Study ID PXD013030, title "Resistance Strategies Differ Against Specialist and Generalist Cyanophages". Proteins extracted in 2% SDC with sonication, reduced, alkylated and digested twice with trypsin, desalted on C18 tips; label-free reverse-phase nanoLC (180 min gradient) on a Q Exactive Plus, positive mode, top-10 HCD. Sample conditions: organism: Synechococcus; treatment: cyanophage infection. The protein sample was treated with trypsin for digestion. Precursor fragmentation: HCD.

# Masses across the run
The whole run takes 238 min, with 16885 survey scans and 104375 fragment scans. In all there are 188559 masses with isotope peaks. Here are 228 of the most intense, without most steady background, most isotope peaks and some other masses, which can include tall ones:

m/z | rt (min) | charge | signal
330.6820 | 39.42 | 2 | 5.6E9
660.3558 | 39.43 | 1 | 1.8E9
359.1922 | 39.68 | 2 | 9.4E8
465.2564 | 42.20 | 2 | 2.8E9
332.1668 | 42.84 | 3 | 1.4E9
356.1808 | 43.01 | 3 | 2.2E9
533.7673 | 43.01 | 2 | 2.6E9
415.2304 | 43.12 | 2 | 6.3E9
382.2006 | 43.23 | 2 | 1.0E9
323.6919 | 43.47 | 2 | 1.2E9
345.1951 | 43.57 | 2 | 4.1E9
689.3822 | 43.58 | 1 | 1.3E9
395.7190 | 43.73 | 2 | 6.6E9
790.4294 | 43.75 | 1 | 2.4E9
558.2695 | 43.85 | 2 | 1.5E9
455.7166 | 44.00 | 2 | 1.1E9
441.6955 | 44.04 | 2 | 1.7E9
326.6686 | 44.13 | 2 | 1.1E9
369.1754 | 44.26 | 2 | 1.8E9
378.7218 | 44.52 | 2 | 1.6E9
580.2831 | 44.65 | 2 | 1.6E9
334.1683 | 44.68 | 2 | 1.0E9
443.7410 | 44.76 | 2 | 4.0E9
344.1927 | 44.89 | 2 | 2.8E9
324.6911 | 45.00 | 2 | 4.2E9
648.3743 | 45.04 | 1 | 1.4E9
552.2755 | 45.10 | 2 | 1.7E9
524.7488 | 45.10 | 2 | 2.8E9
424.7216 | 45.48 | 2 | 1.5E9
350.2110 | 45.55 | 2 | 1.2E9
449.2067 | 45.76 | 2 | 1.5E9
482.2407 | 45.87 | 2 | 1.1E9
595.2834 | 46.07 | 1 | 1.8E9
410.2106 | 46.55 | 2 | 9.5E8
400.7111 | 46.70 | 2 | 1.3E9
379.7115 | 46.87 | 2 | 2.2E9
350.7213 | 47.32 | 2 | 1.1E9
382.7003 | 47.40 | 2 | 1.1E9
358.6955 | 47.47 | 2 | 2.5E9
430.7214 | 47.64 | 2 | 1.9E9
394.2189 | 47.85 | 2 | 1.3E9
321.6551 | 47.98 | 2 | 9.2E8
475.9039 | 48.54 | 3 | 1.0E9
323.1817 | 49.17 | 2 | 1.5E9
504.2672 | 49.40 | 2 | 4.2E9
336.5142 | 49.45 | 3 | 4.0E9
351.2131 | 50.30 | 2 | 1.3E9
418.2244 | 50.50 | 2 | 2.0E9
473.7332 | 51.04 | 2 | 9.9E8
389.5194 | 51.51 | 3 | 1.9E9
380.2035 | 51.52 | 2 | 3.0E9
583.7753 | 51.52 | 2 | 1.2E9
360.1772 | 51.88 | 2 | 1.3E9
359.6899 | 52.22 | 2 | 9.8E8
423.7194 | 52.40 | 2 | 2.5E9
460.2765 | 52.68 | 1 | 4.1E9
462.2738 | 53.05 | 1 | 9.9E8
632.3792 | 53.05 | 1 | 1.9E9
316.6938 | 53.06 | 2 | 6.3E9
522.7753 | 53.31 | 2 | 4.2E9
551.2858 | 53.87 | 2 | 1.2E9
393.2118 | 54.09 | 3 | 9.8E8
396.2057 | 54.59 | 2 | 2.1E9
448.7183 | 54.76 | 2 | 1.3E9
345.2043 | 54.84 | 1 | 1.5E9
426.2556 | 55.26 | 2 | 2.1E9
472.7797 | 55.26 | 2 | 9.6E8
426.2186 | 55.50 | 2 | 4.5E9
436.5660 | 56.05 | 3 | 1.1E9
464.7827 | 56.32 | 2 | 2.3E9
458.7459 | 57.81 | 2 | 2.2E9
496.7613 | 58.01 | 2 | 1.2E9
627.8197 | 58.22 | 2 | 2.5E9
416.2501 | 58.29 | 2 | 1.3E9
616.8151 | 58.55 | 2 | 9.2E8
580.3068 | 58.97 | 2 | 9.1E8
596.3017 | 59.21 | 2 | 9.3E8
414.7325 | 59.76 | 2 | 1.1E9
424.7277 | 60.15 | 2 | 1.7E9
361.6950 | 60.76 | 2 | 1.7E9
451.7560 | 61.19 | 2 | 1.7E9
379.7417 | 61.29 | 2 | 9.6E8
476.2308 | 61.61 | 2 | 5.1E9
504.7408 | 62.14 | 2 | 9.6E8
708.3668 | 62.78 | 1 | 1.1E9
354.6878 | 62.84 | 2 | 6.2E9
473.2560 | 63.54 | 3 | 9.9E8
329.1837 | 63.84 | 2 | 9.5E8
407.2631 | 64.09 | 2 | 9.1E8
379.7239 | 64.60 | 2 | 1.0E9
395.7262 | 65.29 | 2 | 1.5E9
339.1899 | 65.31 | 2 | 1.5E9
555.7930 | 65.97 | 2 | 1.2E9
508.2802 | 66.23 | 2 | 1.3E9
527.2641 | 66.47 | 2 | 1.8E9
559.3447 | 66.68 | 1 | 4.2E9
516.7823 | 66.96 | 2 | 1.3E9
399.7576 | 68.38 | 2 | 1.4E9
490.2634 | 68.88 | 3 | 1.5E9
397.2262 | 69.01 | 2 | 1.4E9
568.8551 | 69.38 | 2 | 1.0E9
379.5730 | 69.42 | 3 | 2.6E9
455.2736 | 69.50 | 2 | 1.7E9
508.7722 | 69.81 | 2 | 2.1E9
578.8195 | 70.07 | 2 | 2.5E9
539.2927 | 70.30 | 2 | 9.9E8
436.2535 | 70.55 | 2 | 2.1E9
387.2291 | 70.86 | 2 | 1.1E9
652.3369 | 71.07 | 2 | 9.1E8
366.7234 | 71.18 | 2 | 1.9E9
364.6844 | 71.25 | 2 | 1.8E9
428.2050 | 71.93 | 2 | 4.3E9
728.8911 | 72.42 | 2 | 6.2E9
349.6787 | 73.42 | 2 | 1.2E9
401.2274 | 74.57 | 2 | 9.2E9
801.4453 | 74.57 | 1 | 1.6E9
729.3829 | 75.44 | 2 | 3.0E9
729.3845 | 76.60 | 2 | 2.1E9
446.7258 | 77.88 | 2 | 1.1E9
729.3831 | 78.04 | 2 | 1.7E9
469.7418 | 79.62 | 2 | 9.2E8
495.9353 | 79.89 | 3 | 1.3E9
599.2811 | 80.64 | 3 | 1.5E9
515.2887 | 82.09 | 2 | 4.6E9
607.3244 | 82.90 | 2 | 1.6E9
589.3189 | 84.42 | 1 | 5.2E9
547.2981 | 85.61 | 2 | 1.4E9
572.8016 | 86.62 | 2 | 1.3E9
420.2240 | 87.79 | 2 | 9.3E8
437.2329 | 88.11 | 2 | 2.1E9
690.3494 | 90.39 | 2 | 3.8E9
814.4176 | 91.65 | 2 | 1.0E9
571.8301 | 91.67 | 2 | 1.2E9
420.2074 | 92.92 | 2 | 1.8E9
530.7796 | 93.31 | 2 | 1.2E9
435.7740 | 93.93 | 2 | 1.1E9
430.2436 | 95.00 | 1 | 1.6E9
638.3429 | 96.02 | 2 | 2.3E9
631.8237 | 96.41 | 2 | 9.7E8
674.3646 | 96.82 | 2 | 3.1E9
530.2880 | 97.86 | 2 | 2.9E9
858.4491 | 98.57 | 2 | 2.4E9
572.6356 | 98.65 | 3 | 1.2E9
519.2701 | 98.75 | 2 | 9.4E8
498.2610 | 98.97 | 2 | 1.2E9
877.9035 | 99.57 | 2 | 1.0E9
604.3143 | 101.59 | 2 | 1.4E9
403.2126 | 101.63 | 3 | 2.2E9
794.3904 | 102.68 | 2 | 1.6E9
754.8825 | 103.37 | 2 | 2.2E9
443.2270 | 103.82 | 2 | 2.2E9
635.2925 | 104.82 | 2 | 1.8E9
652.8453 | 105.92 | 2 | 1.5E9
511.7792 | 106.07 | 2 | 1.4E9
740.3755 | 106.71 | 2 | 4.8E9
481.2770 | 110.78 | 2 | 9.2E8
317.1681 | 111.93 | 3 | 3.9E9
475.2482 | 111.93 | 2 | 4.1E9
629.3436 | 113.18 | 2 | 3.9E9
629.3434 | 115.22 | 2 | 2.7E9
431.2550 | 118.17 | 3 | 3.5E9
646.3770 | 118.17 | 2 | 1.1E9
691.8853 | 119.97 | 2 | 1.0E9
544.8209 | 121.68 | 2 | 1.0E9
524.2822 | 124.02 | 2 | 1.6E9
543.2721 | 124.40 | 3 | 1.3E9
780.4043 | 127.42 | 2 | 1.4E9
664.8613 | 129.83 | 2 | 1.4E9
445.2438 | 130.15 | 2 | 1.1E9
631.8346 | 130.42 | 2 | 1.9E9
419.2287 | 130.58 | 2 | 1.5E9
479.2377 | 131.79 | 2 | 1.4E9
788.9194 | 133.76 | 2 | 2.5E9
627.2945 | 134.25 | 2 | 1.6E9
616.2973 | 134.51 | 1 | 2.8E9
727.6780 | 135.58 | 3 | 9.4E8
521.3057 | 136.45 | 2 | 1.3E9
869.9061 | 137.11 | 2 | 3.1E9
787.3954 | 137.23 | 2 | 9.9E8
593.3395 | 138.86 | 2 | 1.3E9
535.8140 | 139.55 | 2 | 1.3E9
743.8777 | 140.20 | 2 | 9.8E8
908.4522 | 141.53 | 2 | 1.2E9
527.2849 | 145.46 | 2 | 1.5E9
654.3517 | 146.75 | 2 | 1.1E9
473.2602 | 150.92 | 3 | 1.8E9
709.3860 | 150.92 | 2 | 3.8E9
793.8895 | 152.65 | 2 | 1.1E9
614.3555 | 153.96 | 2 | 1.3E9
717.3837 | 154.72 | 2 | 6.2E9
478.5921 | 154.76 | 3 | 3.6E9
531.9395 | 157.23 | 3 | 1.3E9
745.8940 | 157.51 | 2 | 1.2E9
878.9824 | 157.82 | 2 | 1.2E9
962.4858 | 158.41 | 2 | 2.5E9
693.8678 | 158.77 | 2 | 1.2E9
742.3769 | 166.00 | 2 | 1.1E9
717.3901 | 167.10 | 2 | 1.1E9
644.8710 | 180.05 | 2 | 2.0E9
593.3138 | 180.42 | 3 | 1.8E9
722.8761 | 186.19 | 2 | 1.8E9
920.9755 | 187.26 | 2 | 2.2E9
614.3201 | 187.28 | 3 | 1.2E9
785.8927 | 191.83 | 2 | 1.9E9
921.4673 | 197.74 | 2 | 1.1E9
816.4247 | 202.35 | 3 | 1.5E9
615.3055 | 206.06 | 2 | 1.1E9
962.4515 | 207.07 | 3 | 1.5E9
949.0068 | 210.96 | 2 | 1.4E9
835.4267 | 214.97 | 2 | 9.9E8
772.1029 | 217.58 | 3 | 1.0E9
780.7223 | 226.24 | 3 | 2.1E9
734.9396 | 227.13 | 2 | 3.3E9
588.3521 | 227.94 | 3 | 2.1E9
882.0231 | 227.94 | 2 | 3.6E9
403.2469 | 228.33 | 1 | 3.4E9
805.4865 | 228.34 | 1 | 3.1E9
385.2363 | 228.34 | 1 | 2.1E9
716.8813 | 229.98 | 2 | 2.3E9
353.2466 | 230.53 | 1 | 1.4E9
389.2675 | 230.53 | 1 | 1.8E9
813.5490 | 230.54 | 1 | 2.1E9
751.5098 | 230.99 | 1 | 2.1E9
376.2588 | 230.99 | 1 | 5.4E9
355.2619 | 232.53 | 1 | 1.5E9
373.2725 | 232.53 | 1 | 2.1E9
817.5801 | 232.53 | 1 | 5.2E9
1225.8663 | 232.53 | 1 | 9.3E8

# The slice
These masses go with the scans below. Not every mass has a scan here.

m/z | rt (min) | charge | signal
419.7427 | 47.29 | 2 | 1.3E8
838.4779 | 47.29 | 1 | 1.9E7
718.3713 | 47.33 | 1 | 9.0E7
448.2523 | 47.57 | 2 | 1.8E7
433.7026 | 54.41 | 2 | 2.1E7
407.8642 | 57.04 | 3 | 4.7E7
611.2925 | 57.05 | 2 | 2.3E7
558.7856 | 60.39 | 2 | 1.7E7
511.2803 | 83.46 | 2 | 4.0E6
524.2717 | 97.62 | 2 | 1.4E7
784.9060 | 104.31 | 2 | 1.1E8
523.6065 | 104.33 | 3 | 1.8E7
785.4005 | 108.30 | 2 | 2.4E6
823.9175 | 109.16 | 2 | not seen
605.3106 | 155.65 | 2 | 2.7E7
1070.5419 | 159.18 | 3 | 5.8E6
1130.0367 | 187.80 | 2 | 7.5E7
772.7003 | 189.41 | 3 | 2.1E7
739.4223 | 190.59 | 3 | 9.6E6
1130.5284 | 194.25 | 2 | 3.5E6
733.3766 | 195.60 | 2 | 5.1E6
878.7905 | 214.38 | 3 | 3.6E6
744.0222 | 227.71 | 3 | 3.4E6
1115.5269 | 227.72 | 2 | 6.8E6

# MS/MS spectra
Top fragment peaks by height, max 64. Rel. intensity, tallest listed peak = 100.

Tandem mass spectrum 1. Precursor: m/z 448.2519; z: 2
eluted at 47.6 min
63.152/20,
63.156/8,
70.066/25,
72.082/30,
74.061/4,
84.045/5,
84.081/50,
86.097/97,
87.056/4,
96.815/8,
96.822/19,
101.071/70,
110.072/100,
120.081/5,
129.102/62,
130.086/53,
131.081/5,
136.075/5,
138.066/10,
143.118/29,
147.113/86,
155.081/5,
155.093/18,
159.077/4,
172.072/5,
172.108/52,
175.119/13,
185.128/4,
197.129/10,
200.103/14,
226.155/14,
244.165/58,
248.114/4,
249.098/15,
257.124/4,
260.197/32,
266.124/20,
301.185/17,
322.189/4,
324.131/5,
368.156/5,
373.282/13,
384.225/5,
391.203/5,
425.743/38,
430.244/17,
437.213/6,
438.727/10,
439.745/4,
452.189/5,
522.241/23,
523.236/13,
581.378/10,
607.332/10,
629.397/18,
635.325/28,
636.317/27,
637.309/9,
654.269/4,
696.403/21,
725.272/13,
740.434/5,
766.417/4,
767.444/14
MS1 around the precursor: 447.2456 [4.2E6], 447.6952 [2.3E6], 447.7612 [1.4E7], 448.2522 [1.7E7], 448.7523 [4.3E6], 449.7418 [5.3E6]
Marked peaks: 84.081 immonium K-NH3 | 86.097 immonium L/I | 101.071 a1 | 110.072 immonium H | 129.102 y1-H2O | 130.086 y1-NH3 | 147.113 y1 | 172.108 a2 | 185.128 AL internal | 200.103 b2 | 260.197 y2 | 322.189 HAL internal | 324.131 ADH internal | 373.282 y3 | 384.225 y7^2 | 437.213 DHAL internal | 439.745 precursor-NH3^2 | 452.189 b4 | 581.378 y5 | 636.317 b6 | 696.403 y6 | 767.444 y7
Candidate sequences:
1. (cam)-AADHALLK 85%
2. none of these 15%

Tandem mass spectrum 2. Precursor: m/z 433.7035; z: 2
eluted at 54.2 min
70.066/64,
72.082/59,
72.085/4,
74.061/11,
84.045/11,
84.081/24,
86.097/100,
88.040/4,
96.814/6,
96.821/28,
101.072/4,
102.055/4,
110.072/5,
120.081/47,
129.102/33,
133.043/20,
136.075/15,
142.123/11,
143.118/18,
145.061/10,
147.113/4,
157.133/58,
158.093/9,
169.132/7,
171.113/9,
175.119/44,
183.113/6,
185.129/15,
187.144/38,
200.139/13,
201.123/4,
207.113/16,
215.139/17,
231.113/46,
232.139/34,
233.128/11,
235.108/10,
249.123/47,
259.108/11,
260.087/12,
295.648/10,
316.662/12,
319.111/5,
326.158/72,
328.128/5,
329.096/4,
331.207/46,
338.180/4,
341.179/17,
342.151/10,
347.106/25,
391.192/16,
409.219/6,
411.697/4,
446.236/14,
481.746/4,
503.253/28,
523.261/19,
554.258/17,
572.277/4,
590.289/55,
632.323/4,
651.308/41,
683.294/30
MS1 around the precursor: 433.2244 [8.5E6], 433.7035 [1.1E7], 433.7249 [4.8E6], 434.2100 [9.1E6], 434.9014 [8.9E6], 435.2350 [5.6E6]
Marked peaks: 72.082 immonium V | 84.045 immonium E-H2O | 88.040 immonium D | 102.055 a1 | 120.081 immonium F | 158.093 y1-NH3 | 175.119 y1 | 232.139 y2 | 249.123 a2 | 259.108 b2-H2O | 260.087 SGD internal | 295.648 y6^2 | 331.207 y3 | 446.236 y4 | 503.253 y5 | 572.277 y6-H2O | 590.289 y6
Candidate sequences:
1. EFSGDVGR 99%

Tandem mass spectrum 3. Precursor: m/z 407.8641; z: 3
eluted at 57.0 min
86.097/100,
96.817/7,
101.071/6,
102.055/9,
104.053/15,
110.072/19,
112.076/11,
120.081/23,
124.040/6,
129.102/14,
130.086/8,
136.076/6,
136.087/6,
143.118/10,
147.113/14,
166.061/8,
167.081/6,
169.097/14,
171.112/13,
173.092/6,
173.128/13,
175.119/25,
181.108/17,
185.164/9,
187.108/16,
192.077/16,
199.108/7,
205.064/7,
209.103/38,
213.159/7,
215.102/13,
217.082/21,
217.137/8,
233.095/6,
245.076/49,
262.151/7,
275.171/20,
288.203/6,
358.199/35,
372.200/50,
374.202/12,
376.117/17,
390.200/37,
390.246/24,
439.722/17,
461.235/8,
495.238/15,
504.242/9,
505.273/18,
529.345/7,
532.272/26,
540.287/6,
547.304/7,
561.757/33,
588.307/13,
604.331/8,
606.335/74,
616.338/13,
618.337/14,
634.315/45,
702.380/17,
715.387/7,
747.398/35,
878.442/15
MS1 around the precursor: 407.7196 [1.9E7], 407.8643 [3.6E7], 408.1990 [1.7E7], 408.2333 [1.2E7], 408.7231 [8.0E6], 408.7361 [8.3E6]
Marked peaks: 86.097 immonium L/I | 102.055 immonium E | 104.053 immonium M | 129.102 y1-H2O | 130.086 y1-NH3 | 147.113 y1 | 187.108 a2 | 215.102 b2 | 374.202 y6^2 | 376.117 DEM internal | 390.246 y3 | 439.722 y7^2 | 495.238 y8-H2O^2 | 504.242 y8^2 | 505.273 y4 | 561.757 y9^2 | 634.315 y5 | 747.398 y6 | 878.442 y7
Candidate sequences:
1. VDEMLEDSRK 99%

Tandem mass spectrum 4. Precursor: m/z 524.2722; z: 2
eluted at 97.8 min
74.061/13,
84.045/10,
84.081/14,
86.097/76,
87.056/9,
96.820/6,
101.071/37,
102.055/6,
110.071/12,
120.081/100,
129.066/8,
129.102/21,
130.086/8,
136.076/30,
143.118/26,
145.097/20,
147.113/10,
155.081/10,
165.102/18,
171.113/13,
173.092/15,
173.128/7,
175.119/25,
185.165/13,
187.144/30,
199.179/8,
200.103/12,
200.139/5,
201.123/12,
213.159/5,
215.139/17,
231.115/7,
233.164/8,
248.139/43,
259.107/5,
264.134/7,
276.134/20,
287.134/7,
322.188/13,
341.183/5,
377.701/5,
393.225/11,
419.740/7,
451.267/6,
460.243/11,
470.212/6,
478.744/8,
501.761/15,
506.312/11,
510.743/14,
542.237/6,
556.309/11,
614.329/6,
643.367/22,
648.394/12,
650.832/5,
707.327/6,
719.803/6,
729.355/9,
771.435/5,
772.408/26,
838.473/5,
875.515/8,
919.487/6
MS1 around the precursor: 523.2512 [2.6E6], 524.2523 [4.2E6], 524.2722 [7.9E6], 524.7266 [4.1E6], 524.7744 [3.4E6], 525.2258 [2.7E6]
Marked peaks: 84.045 immonium E-H2O | 86.097 immonium L/I | 101.071 a1 | 102.055 immonium E | 110.071 immonium H | 120.081 immonium F | 129.066 b1 | 175.119 y1 | 248.139 a2 | 276.134 b2 | 322.188 y5^2 | 377.701 y6-H2O^2 | 393.225 y3 | 460.243 y7^2 | 506.312 y4 | 542.237 b4 | 643.367 y5 | 772.408 y6 | 919.487 y7
Candidate sequences:
1. (cam)-AFEHIFAR 80%
2. none of these 20%

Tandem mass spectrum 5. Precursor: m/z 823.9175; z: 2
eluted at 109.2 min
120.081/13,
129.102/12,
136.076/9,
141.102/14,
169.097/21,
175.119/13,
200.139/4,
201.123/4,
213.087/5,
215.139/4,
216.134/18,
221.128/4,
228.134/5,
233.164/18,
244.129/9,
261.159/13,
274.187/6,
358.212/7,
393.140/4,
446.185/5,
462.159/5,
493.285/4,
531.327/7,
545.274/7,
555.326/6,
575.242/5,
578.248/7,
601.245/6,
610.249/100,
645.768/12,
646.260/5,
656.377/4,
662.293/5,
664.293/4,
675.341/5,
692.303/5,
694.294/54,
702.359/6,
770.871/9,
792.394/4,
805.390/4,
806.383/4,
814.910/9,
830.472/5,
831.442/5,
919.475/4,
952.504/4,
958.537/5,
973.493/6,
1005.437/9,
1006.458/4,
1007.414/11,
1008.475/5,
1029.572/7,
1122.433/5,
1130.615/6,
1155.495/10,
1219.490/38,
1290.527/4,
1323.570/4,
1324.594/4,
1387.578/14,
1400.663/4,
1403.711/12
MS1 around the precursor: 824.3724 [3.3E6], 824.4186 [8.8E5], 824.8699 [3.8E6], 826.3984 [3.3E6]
Marked peaks: 175.119 y1 | 216.134 a2 | 244.129 b2 | 274.187 y2 | 446.185 b4 | 531.327 y4 | 702.359 y13^2 | 814.910 precursor-H2O^2 | 830.472 y7 | 958.537 y8 | 1029.572 y9 | 1130.615 y10 | 1403.711 y13
Candidate sequences:
1. (cam)-SVSDATAQAIDKEVR 65%
2. none of these 35%

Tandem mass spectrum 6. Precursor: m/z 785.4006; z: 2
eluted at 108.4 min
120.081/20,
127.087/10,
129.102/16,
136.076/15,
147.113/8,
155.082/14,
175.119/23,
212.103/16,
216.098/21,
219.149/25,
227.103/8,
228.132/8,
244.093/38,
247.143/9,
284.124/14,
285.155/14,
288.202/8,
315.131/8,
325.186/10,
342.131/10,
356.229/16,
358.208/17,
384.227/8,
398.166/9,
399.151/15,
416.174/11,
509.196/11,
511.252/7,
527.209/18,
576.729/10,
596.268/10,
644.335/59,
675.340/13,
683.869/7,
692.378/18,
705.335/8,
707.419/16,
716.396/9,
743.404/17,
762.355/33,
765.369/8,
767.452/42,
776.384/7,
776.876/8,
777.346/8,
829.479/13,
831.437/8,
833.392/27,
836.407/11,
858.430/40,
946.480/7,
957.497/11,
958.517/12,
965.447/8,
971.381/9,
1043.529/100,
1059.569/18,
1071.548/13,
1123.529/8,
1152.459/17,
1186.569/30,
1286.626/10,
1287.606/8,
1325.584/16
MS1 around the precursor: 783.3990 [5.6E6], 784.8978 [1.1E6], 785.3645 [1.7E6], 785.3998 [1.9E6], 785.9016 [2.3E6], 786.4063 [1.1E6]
Marked peaks: 175.119 y1 | 228.132 b3 | 285.155 b4 | 356.229 a5 | 384.227 b5 | 596.268 b7-NH3 | 644.335 y6 | 743.404 y7 | 776.384 precursor-H2O^2 | 776.876 precursor-NH3^2 | 858.430 y8 | 957.497 y9 | 1071.548 y10 | 1186.569 y11
Candidate sequences:
1. AGVGVDNVDVPAATQ(deam)R 95%

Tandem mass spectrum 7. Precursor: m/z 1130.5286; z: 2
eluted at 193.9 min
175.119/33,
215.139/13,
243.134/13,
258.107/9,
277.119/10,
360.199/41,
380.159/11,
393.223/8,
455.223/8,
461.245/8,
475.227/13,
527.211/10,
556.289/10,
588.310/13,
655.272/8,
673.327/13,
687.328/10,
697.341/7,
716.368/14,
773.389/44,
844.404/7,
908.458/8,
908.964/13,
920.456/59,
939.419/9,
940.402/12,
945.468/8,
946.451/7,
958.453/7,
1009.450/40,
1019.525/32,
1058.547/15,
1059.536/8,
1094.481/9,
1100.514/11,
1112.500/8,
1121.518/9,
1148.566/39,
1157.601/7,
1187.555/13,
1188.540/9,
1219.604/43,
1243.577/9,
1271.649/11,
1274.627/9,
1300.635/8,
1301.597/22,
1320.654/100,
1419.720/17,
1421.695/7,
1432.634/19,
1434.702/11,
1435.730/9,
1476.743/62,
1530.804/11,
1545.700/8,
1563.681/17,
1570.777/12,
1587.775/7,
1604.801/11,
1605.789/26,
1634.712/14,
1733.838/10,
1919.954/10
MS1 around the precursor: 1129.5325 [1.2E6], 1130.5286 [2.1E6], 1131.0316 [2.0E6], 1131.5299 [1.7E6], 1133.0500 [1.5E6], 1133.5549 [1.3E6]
Marked peaks: 175.119 y1 | 258.107 EQ internal | 277.119 FE internal | 360.199 y3 | 380.159 b3-H2O | 475.227 y4 | 527.211 b4 | 588.310 y5 | 655.272 b5 | 716.368 y7 | 773.389 y8 | 920.456 y9 | 940.402 b8 | 1019.525 y10 | 1094.481 b10-H2O | 1121.518 precursor-H2O^2 | 1148.566 y11 | 1219.604 y12 | 1320.654 y13 | 1419.720 y14 | 1476.743 y15 | 1587.775 y16-H2O | 1605.789 y16 | 1733.838 y17
Candidate sequences:
1. YSFEQQ(deam)GVTAEVFGGALDGQR 95%

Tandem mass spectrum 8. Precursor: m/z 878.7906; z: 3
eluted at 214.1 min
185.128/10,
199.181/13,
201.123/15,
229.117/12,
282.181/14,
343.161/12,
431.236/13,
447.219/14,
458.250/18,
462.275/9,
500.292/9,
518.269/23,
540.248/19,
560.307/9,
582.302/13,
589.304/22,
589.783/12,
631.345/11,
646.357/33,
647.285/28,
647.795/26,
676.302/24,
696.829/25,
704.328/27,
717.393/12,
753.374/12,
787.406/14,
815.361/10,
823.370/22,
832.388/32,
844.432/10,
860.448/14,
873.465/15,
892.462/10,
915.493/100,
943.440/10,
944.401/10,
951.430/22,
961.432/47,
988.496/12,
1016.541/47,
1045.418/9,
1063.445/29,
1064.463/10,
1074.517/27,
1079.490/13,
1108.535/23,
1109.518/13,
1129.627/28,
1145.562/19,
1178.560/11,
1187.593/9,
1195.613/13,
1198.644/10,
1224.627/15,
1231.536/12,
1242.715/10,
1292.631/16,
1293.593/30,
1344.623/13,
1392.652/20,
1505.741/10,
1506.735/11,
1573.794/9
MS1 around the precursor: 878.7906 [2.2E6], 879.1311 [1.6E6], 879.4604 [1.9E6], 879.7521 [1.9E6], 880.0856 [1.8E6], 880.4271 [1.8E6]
Marked peaks: 343.161 QVD internal | 458.250 y9^2 | 462.275 y4 | 540.248 b9^2 | 589.783 b10^2 | 646.357 y6 | 676.302 b6 | 696.829 b12^2 | 717.393 y7 | 753.374 b13^2 | 823.370 b7 | 860.448 b15^2 | 915.493 y9 | 951.430 b8 | 1016.541 y10 | 1079.490 b9 | 1129.627 y11 | 1178.560 b10 | 1242.715 y12 | 1293.593 b11 | 1392.652 b12 | 1505.741 b13 | 1506.735 b13 13C
Candidate sequences:
1. RDFDAAFQQVDVLLTPTAPSPAFK 99%

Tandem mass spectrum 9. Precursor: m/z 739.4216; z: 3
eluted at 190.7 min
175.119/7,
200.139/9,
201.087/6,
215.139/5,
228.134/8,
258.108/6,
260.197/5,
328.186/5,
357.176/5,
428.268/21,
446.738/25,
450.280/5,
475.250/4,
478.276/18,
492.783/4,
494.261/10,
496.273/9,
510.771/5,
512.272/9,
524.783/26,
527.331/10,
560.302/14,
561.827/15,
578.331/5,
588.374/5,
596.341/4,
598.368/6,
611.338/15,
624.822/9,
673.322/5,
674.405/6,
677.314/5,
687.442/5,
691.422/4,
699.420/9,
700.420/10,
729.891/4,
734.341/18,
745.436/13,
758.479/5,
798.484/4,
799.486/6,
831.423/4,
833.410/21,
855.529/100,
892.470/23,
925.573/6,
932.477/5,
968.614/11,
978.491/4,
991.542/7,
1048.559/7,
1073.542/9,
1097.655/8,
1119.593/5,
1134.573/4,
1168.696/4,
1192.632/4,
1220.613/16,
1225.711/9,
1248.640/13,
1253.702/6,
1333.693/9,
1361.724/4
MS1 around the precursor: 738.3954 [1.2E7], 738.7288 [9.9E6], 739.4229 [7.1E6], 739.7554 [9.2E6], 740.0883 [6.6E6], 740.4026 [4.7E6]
Marked peaks: 200.139 NL-CO internal | 201.087 AE internal | 215.139 LT internal | 228.134 NL internal | 258.108 GAE internal | 260.197 y2 | 357.176 VGAE internal | 428.268 y8^2 | 446.738 b9^2 | 450.280 a5 | 478.276 b5 | 496.273 b10^2 | 524.783 b11^2 | 560.302 b12^2 | 588.374 y5 | 596.341 PAVNLT internal | 624.822 b13^2 | 687.442 y6 | 729.891 b15^2 | 745.436 b8 | 758.479 y7 | 855.529 y8 | 892.470 b9 | 968.614 y9 | 991.542 b10 | 1048.559 b11 | 1097.655 y10 | 1119.593 b12 | 1168.696 y11 | 1225.711 y12 | 1248.640 b13 | 1361.724 b14
Candidate sequences:
1. AGLHVPVAM(ox)VGAELPAVNLTIK 99%

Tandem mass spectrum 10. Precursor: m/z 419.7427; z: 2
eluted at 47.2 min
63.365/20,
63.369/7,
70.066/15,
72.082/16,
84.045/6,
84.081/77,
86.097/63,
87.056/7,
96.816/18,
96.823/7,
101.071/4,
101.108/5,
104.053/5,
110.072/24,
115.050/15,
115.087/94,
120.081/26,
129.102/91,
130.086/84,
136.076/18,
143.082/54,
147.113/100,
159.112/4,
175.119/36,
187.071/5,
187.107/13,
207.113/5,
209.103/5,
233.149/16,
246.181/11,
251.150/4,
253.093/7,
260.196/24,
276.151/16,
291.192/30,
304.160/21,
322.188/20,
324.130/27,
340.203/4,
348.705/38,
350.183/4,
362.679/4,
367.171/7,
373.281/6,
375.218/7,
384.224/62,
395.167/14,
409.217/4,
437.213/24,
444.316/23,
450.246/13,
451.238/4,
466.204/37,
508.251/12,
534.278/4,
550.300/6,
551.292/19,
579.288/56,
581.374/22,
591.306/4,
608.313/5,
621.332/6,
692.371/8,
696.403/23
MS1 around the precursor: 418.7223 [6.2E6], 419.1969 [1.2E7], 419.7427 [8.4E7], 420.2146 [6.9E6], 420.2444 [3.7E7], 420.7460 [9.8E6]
Against scan 1, this peptide measures about 57.02 Da lighter. Shared peaks include scan 1's y1, y2, y3, y5, y6 and y7^2. Shifted by that mass: that scan's b2 to 143.082, b4 to 395.167, b6 to 579.288.
Marked peaks: 84.081 immonium K-NH3 | 86.097 immonium L/I | 101.108 immonium K | 110.072 immonium H | 115.087 a2 | 129.102 y1-H2O | 130.086 y1-NH3 | 143.082 b2 | 147.113 y1 | 187.071 AD internal | 209.103 HA internal | 253.093 DH internal | 260.196 y2 | 291.192 y5^2 | 322.188 HAL internal | 324.130 ADH internal | 348.705 y6^2 | 367.171 a4 | 373.281 y3 | 375.218 y7-H2O^2 | 384.224 y7^2 | 395.167 b4 | 437.213 DHAL internal | 444.316 y4 | 466.204 b5 | 551.292 a6 | 579.288 b6 | 581.374 y5 | 692.371 b7 | 696.403 y6
Candidate sequences:
1. AADHALLK 99%

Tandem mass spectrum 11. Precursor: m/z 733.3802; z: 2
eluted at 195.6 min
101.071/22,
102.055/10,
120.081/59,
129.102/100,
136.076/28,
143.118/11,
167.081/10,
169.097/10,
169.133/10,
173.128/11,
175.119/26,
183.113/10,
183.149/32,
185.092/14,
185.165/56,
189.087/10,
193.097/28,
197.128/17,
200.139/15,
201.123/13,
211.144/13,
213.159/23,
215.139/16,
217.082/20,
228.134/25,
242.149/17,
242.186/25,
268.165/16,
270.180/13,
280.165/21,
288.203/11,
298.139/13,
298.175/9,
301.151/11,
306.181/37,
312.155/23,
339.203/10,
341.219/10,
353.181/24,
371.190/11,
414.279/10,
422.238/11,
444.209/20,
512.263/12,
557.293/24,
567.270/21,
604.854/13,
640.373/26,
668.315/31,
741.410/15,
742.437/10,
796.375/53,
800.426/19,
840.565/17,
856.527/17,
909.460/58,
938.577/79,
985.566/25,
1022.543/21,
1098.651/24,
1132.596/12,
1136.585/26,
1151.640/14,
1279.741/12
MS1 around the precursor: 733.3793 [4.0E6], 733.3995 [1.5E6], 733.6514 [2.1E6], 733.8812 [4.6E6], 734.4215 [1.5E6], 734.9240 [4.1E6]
Marked peaks: 101.071 immonium Q | 120.081 immonium F | 175.119 y1 | 189.087 a2 | 217.082 b2 | 312.155 b3-H2O | 341.219 LNL internal | 444.209 b4 | 557.293 b5 | 567.270 y5 | 668.315 y6 | 796.375 y7 | 909.460 y8 | 1022.543 y9 | 1136.585 y10
Candidate sequences:
1. DTLNLLQTGFGMR 99%

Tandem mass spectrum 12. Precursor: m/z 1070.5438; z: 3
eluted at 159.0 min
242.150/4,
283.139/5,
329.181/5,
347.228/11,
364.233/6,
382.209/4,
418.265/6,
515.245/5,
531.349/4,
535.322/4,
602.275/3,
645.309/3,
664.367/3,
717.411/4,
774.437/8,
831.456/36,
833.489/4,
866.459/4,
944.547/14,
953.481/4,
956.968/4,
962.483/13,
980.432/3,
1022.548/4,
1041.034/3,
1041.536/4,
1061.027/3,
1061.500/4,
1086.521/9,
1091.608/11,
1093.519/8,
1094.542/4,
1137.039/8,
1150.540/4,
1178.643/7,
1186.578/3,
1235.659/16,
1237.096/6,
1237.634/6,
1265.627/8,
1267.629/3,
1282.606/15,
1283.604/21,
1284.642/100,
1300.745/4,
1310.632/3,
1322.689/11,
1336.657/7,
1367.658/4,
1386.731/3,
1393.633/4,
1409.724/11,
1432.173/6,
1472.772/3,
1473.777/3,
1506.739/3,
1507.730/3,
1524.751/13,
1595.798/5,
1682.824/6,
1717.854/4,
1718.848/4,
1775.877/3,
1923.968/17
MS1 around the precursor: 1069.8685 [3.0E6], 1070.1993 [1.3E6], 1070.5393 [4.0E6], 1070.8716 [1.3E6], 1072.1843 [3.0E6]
Marked peaks: no ion series assigned
Candidate sequences: unidentified

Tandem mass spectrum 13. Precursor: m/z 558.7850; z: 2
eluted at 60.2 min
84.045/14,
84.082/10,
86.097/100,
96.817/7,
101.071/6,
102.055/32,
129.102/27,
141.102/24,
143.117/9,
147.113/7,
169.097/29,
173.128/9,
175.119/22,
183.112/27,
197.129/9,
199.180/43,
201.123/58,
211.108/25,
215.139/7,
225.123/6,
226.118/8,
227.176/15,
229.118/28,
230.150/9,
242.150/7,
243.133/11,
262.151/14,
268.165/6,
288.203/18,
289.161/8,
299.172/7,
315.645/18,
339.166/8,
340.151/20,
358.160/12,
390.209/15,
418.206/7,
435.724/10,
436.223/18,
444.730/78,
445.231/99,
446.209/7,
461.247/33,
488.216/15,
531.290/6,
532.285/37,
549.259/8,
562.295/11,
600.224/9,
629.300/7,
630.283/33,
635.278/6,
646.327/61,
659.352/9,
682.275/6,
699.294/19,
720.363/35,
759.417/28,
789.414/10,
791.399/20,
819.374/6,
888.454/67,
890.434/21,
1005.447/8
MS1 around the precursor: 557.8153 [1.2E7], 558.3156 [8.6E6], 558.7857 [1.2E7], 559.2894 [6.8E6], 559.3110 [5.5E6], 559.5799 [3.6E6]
Marked peaks: 84.045 immonium E-H2O | 86.097 immonium L/I | 101.071 immonium Q | 102.055 a1 | 175.119 y1 | 201.123 a2 | 211.108 b2-H2O | 215.139 EL-CO internal | 225.123 EL-H2O internal | 229.118 b2 | 243.133 EL internal | 262.151 y2 | 299.172 LNA internal | 340.151 b3-H2O | 358.160 b3 | 390.209 y3 | 435.724 y8-H2O^2 | 444.730 y8^2 | 461.247 y4 | 532.285 y5 | 629.300 y6-NH3 | 646.327 y6 | 759.417 y7 | 888.454 y8
Candidate sequences:
1. EVELNAAQSR 99%

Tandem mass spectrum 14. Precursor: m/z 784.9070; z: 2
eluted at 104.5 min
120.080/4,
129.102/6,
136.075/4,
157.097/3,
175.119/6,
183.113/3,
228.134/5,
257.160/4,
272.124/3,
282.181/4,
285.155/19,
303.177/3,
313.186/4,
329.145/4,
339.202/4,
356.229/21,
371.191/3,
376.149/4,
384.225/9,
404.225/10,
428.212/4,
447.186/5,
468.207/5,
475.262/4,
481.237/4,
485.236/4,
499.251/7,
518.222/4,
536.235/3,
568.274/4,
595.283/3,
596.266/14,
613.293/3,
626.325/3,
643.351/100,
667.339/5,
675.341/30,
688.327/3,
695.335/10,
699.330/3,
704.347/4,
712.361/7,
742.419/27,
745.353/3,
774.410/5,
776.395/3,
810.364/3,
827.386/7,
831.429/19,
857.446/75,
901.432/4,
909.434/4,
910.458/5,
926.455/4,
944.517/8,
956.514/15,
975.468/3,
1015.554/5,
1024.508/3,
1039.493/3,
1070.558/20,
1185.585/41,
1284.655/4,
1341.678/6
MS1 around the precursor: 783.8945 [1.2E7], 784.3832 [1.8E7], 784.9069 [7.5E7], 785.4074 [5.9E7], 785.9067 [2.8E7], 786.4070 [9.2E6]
Compared with scan 6, the neutral mass is about 0.99 Da lighter. Shared peaks include that scan's b3, b4, b5 and y1. Shifted by that mass: scan 6's y6 to 643.351, y7 to 742.419, y8 to 857.446, y9 to 956.514, y10 to 1070.558.
Marked peaks: 129.102 GV-CO internal | 157.097 GV internal | 175.119 y1 | 228.134 b3 | 257.160 a4 | 272.124 GVD internal | 285.155 b4 | 303.177 y2 | 313.186 GVGV internal | 329.145 VDN internal | 339.202 VPAA internal | 356.229 a5 | 371.191 VGVD internal | 384.225 b5 | 404.225 y3 | 428.212 VDNV internal | 475.262 y4 | 481.237 b6-H2O | 499.251 b6 | 595.283 b7-H2O | 596.266 b7-NH3 | 613.293 b7 | 626.325 y6-NH3 | 643.351 y6 | 695.335 b8-NH3 | 712.361 b8 | 742.419 y7 | 776.395 precursor-NH3^2 | 810.364 b9-NH3 | 827.386 b9 | 857.446 y8 | 909.434 b10-NH3 | 926.455 b10 | 956.514 y9 | 1070.558 y10 | 1185.585 y11 | 1284.655 y12 | 1341.678 y13
Candidate sequences:
1. AGVGVDNVDVPAATQR 99%

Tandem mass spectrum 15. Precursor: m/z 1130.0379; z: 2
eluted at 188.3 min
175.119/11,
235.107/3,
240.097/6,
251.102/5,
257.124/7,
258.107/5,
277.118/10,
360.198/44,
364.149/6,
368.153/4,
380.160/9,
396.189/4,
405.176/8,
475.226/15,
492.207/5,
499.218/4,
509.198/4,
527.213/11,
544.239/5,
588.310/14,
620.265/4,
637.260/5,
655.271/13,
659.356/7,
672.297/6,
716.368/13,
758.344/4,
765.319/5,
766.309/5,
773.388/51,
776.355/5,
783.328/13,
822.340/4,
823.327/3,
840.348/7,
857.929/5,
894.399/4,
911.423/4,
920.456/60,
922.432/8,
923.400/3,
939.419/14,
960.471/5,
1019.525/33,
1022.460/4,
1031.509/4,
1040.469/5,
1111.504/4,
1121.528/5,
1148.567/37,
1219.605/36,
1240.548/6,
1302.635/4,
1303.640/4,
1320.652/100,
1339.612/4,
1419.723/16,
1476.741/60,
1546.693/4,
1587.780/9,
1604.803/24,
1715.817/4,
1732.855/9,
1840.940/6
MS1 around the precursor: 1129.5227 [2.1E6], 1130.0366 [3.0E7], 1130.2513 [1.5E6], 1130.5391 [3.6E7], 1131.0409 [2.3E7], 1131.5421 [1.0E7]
Against scan 7, the neutral mass is about 0.98 Da lighter. Recurring here: that scan's y8, y9, y10, y11, y12, y13, y14 and y15. Moved by the same mass: that scan's b8 to 939.419, y16 to 1604.803, y17 to 1732.855.
Marked peaks: 175.119 y1 | 235.107 SF internal | 240.097 EQ-H2O internal | 251.102 b2 | 257.124 QQ internal | 258.107 EQ internal | 277.118 FE internal | 360.198 y3 | 364.149 SFE internal | 380.160 b3-H2O | 405.176 FEQ internal | 475.226 y4 | 492.207 SFEQ internal | 499.218 a4 | 509.198 b4-H2O | 527.213 b4 | 588.310 y5 | 637.260 b5-H2O | 655.271 b5 | 716.368 y7 | 765.319 b6-H2O | 766.309 b6-NH3 | 773.388 y8 | 783.328 b6 | 822.340 b7-H2O | 823.327 b7-NH3 | 840.348 b7 | 857.929 y17-H2O^2 | 911.423 a8 | 920.456 y9 | 939.419 b8 | 1019.525 y10 | 1022.460 b9-H2O | 1040.469 b9 | 1111.504 b10 | 1121.528 precursor-NH3^2 | 1148.567 y11 | 1219.605 y12 | 1240.548 b11 | 1302.635 y13-H2O | 1303.640 y13-H2O 13C | 1320.652 y13 | 1339.612 b12 | 1419.723 y14 | 1476.741 y15 | 1587.780 y16-NH3 | 1604.803 y16 | 1715.817 y17-NH3 | 1732.855 y17
Candidate sequences:
1. YSFEQQGVTAEVFGGALDGQR 99%

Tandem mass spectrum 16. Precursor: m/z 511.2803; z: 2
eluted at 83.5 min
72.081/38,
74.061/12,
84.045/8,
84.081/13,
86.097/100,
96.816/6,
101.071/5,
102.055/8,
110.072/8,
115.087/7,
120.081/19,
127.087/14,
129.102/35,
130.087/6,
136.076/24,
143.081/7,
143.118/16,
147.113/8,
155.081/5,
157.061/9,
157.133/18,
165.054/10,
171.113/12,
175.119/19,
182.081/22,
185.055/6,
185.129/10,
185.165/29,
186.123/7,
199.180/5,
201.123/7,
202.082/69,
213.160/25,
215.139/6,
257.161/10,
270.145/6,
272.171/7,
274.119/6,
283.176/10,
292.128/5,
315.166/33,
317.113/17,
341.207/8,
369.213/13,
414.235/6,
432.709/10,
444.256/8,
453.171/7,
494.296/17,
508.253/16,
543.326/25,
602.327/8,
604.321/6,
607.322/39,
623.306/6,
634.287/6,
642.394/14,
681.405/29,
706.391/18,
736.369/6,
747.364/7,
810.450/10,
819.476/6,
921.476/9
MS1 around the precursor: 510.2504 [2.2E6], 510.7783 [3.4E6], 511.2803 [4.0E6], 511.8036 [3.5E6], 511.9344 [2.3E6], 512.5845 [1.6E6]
Marked peaks: 72.081 immonium V | 86.097 immonium L/I | 175.119 y1 | 185.055 b2-NH3 | 202.082 b2 | 315.166 b3 | 414.235 b4 | 444.256 y4-CH4SO | 508.253 y4 | 543.326 y5-CH4SO | 607.322 y5 | 642.394 y6-CH4SO | 706.391 y6 | 819.476 y7
Candidate sequences:
1. SNLVVSVM(ox)R via the M+1 peak 99%

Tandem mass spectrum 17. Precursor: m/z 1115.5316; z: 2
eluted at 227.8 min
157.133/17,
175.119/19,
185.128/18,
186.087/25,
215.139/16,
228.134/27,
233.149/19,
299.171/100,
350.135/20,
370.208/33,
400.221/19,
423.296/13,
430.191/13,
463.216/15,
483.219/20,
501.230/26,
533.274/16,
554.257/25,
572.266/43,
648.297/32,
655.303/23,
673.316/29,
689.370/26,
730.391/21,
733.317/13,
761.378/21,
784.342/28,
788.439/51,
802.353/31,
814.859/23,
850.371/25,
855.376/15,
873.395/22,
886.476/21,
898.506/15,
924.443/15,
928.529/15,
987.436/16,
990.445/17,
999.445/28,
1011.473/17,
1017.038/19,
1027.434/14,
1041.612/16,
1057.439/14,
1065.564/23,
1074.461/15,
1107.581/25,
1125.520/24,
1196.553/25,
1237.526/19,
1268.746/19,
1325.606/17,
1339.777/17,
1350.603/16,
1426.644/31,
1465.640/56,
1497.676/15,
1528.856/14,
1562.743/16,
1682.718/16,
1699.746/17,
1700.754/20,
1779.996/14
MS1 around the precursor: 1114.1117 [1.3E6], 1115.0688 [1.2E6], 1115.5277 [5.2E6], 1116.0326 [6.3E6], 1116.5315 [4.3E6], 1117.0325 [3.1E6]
Marked peaks: 215.139 y2-H2O | 233.149 y2 | 299.171 AIN internal | 350.135 DYA internal | 370.208 AINA internal | 400.221 y4-H2O | 430.191 b5 | 463.216 IDYA internal | 483.219 b6-H2O | 501.230 b6 | 554.257 b7-H2O | 572.266 b7 | 655.303 b8-H2O | 673.316 b8 | 784.342 b9-H2O | 802.353 b9 | 855.376 b10-H2O | 873.395 b10 | 987.436 b11 | 1057.439 b12-NH3 | 1074.461 b12 | 1237.526 b13 | 1350.603 b14 | 1465.640 b15 | 1682.718 b17-NH3 | 1699.746 b17 | 1700.754 b17 13C
Candidate sequences:
1. GLSGDAATEANSYIDYAINALT 99%

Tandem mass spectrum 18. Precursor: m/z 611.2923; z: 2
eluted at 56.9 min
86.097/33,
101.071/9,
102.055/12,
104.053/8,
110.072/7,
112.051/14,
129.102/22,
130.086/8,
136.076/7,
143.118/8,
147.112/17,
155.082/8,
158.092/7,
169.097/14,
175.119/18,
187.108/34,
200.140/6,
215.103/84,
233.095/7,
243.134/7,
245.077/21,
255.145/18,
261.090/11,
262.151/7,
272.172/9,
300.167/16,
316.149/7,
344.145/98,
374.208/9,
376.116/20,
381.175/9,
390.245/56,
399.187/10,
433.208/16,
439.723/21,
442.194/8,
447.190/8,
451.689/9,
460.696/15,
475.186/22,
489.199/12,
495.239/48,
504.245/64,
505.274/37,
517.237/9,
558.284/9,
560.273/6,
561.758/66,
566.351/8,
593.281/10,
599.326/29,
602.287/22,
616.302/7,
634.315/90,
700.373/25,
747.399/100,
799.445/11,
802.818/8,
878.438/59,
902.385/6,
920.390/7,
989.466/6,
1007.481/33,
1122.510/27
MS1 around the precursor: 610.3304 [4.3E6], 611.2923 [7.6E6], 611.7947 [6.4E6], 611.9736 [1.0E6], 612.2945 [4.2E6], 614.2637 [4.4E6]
Same neutral mass as scan 3, at another charge and at about the same time. The peaks in common include that scan's y3, y4, y5, y6, y7, y7^2, y8^2 and y9^2.
Marked peaks: 86.097 immonium L/I | 102.055 immonium E | 104.053 immonium M | 129.102 y1-H2O | 130.086 y1-NH3 | 147.112 y1 | 187.108 a2 | 215.103 b2 | 233.095 EM-CO internal | 243.134 LE internal | 245.077 DE internal | 261.090 EM internal | 316.149 a3 | 344.145 b3 | 376.116 DEM internal | 390.245 y3 | 439.723 y7^2 | 447.190 a4 | 475.186 b4 | 489.199 DEML internal | 495.239 y8-H2O^2 | 504.245 y8^2 | 505.274 y4 | 561.758 y9^2 | 602.287 precursor-H2O^2 | 616.302 y5-H2O | 634.315 y5 | 747.399 y6 | 878.438 y7 | 989.466 y8-H2O | 1007.481 y8 | 1122.510 y9
Candidate sequences:
1. VDEMLEDSRK 99%
Apparently also in the isolation window: EHTHGETQLVTPQQAR, 3+, precursor 611.31. Ions: 175.119 y1 | 599.326 y5 | 700.373 y6 | 799.445 y7 | 920.390 b8

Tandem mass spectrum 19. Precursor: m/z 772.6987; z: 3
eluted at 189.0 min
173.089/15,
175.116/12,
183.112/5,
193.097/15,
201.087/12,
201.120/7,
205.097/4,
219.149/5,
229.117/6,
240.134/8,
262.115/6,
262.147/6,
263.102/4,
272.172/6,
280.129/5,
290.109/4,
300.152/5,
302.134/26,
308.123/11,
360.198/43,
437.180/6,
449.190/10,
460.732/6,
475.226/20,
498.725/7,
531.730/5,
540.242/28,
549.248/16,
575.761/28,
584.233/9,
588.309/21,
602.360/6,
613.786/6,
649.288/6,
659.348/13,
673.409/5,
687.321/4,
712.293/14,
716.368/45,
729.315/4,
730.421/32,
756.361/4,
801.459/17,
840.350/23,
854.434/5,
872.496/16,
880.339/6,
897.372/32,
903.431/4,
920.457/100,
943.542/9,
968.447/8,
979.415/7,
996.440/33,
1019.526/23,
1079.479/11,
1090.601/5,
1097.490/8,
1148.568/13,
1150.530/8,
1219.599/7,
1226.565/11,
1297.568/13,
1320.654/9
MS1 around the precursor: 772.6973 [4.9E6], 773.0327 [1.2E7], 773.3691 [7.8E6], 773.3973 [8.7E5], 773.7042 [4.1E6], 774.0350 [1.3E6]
Relative to scan 15, the neutral mass is about 57.01 Da heavier. Recurring here: that scan's y4, y5, y7, y9, y10, y11, y12 and y13. Shifted by that mass: scan 15's b2 to 308.123, b4 to 584.233, b5 to 712.293, b6 to 840.350, b7 to 897.372.
Marked peaks: 175.116 y1 | 193.097 a1 | 201.087 AE internal | 205.097 FG internal | 229.117 EV internal | 280.129 a2 | 290.109 b2-H2O | 302.134 TAE internal | 308.123 b2 | 360.198 y3 | 437.180 b3-H2O | 460.732 y9^2 | 475.226 y4 | 584.233 b4 | 588.309 y5 | 659.348 y6 | 712.293 b5 | 716.368 y7 | 756.361 y8-NH3 | 840.350 b6 | 880.339 b7-NH3 | 897.372 b7 | 903.431 y9-NH3 | 920.457 y9 | 968.447 a8 | 979.415 b8-NH3 | 996.440 b8 | 1019.526 y10 | 1079.479 b9-H2O | 1097.490 b9 | 1148.568 y11 | 1219.599 y12 | 1297.568 b11 | 1320.654 y13
Candidate sequences:
1. (cam)-YSFEQQGVTAEVFGGALDGQR 50%
2. none of these 50%

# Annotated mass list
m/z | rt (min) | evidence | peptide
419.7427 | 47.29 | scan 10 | AADHALLK
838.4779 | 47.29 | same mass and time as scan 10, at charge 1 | AADHALLK
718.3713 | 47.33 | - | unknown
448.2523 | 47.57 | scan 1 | (cam)-AADHALLK
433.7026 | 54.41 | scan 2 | EFSGDVGR
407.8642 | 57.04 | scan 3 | VDEMLEDSRK
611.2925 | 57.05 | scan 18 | VDEMLEDSRK
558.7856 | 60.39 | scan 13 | EVELNAAQSR
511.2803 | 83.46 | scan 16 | SNLVVSVM(ox)R via the M+1 peak
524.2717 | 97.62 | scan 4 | (cam)-AFEHIFAR (uncertain)
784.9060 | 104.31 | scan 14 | AGVGVDNVDVPAATQR
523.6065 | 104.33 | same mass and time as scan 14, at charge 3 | AGVGVDNVDVPAATQR
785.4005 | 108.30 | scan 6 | AGVGVDNVDVPAATQ(deam)R
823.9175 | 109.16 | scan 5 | (cam)-SVSDATAQAIDKEVR (uncertain)
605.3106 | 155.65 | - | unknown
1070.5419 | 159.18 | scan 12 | unknown
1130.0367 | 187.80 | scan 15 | YSFEQQGVTAEVFGGALDGQR
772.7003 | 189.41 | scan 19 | (cam)-YSFEQQGVTAEVFGGALDGQR (uncertain)
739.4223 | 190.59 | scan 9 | AGLHVPVAM(ox)VGAELPAVNLTIK
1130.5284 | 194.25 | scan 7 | YSFEQQ(deam)GVTAEVFGGALDGQR
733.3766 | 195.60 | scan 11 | DTLNLLQTGFGMR
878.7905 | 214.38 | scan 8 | RDFDAAFQQVDVLLTPTAPSPAFK
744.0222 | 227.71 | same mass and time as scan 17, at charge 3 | GLSGDAATEANSYIDYAINALT
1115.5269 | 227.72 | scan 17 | GLSGDAATEANSYIDYAINALT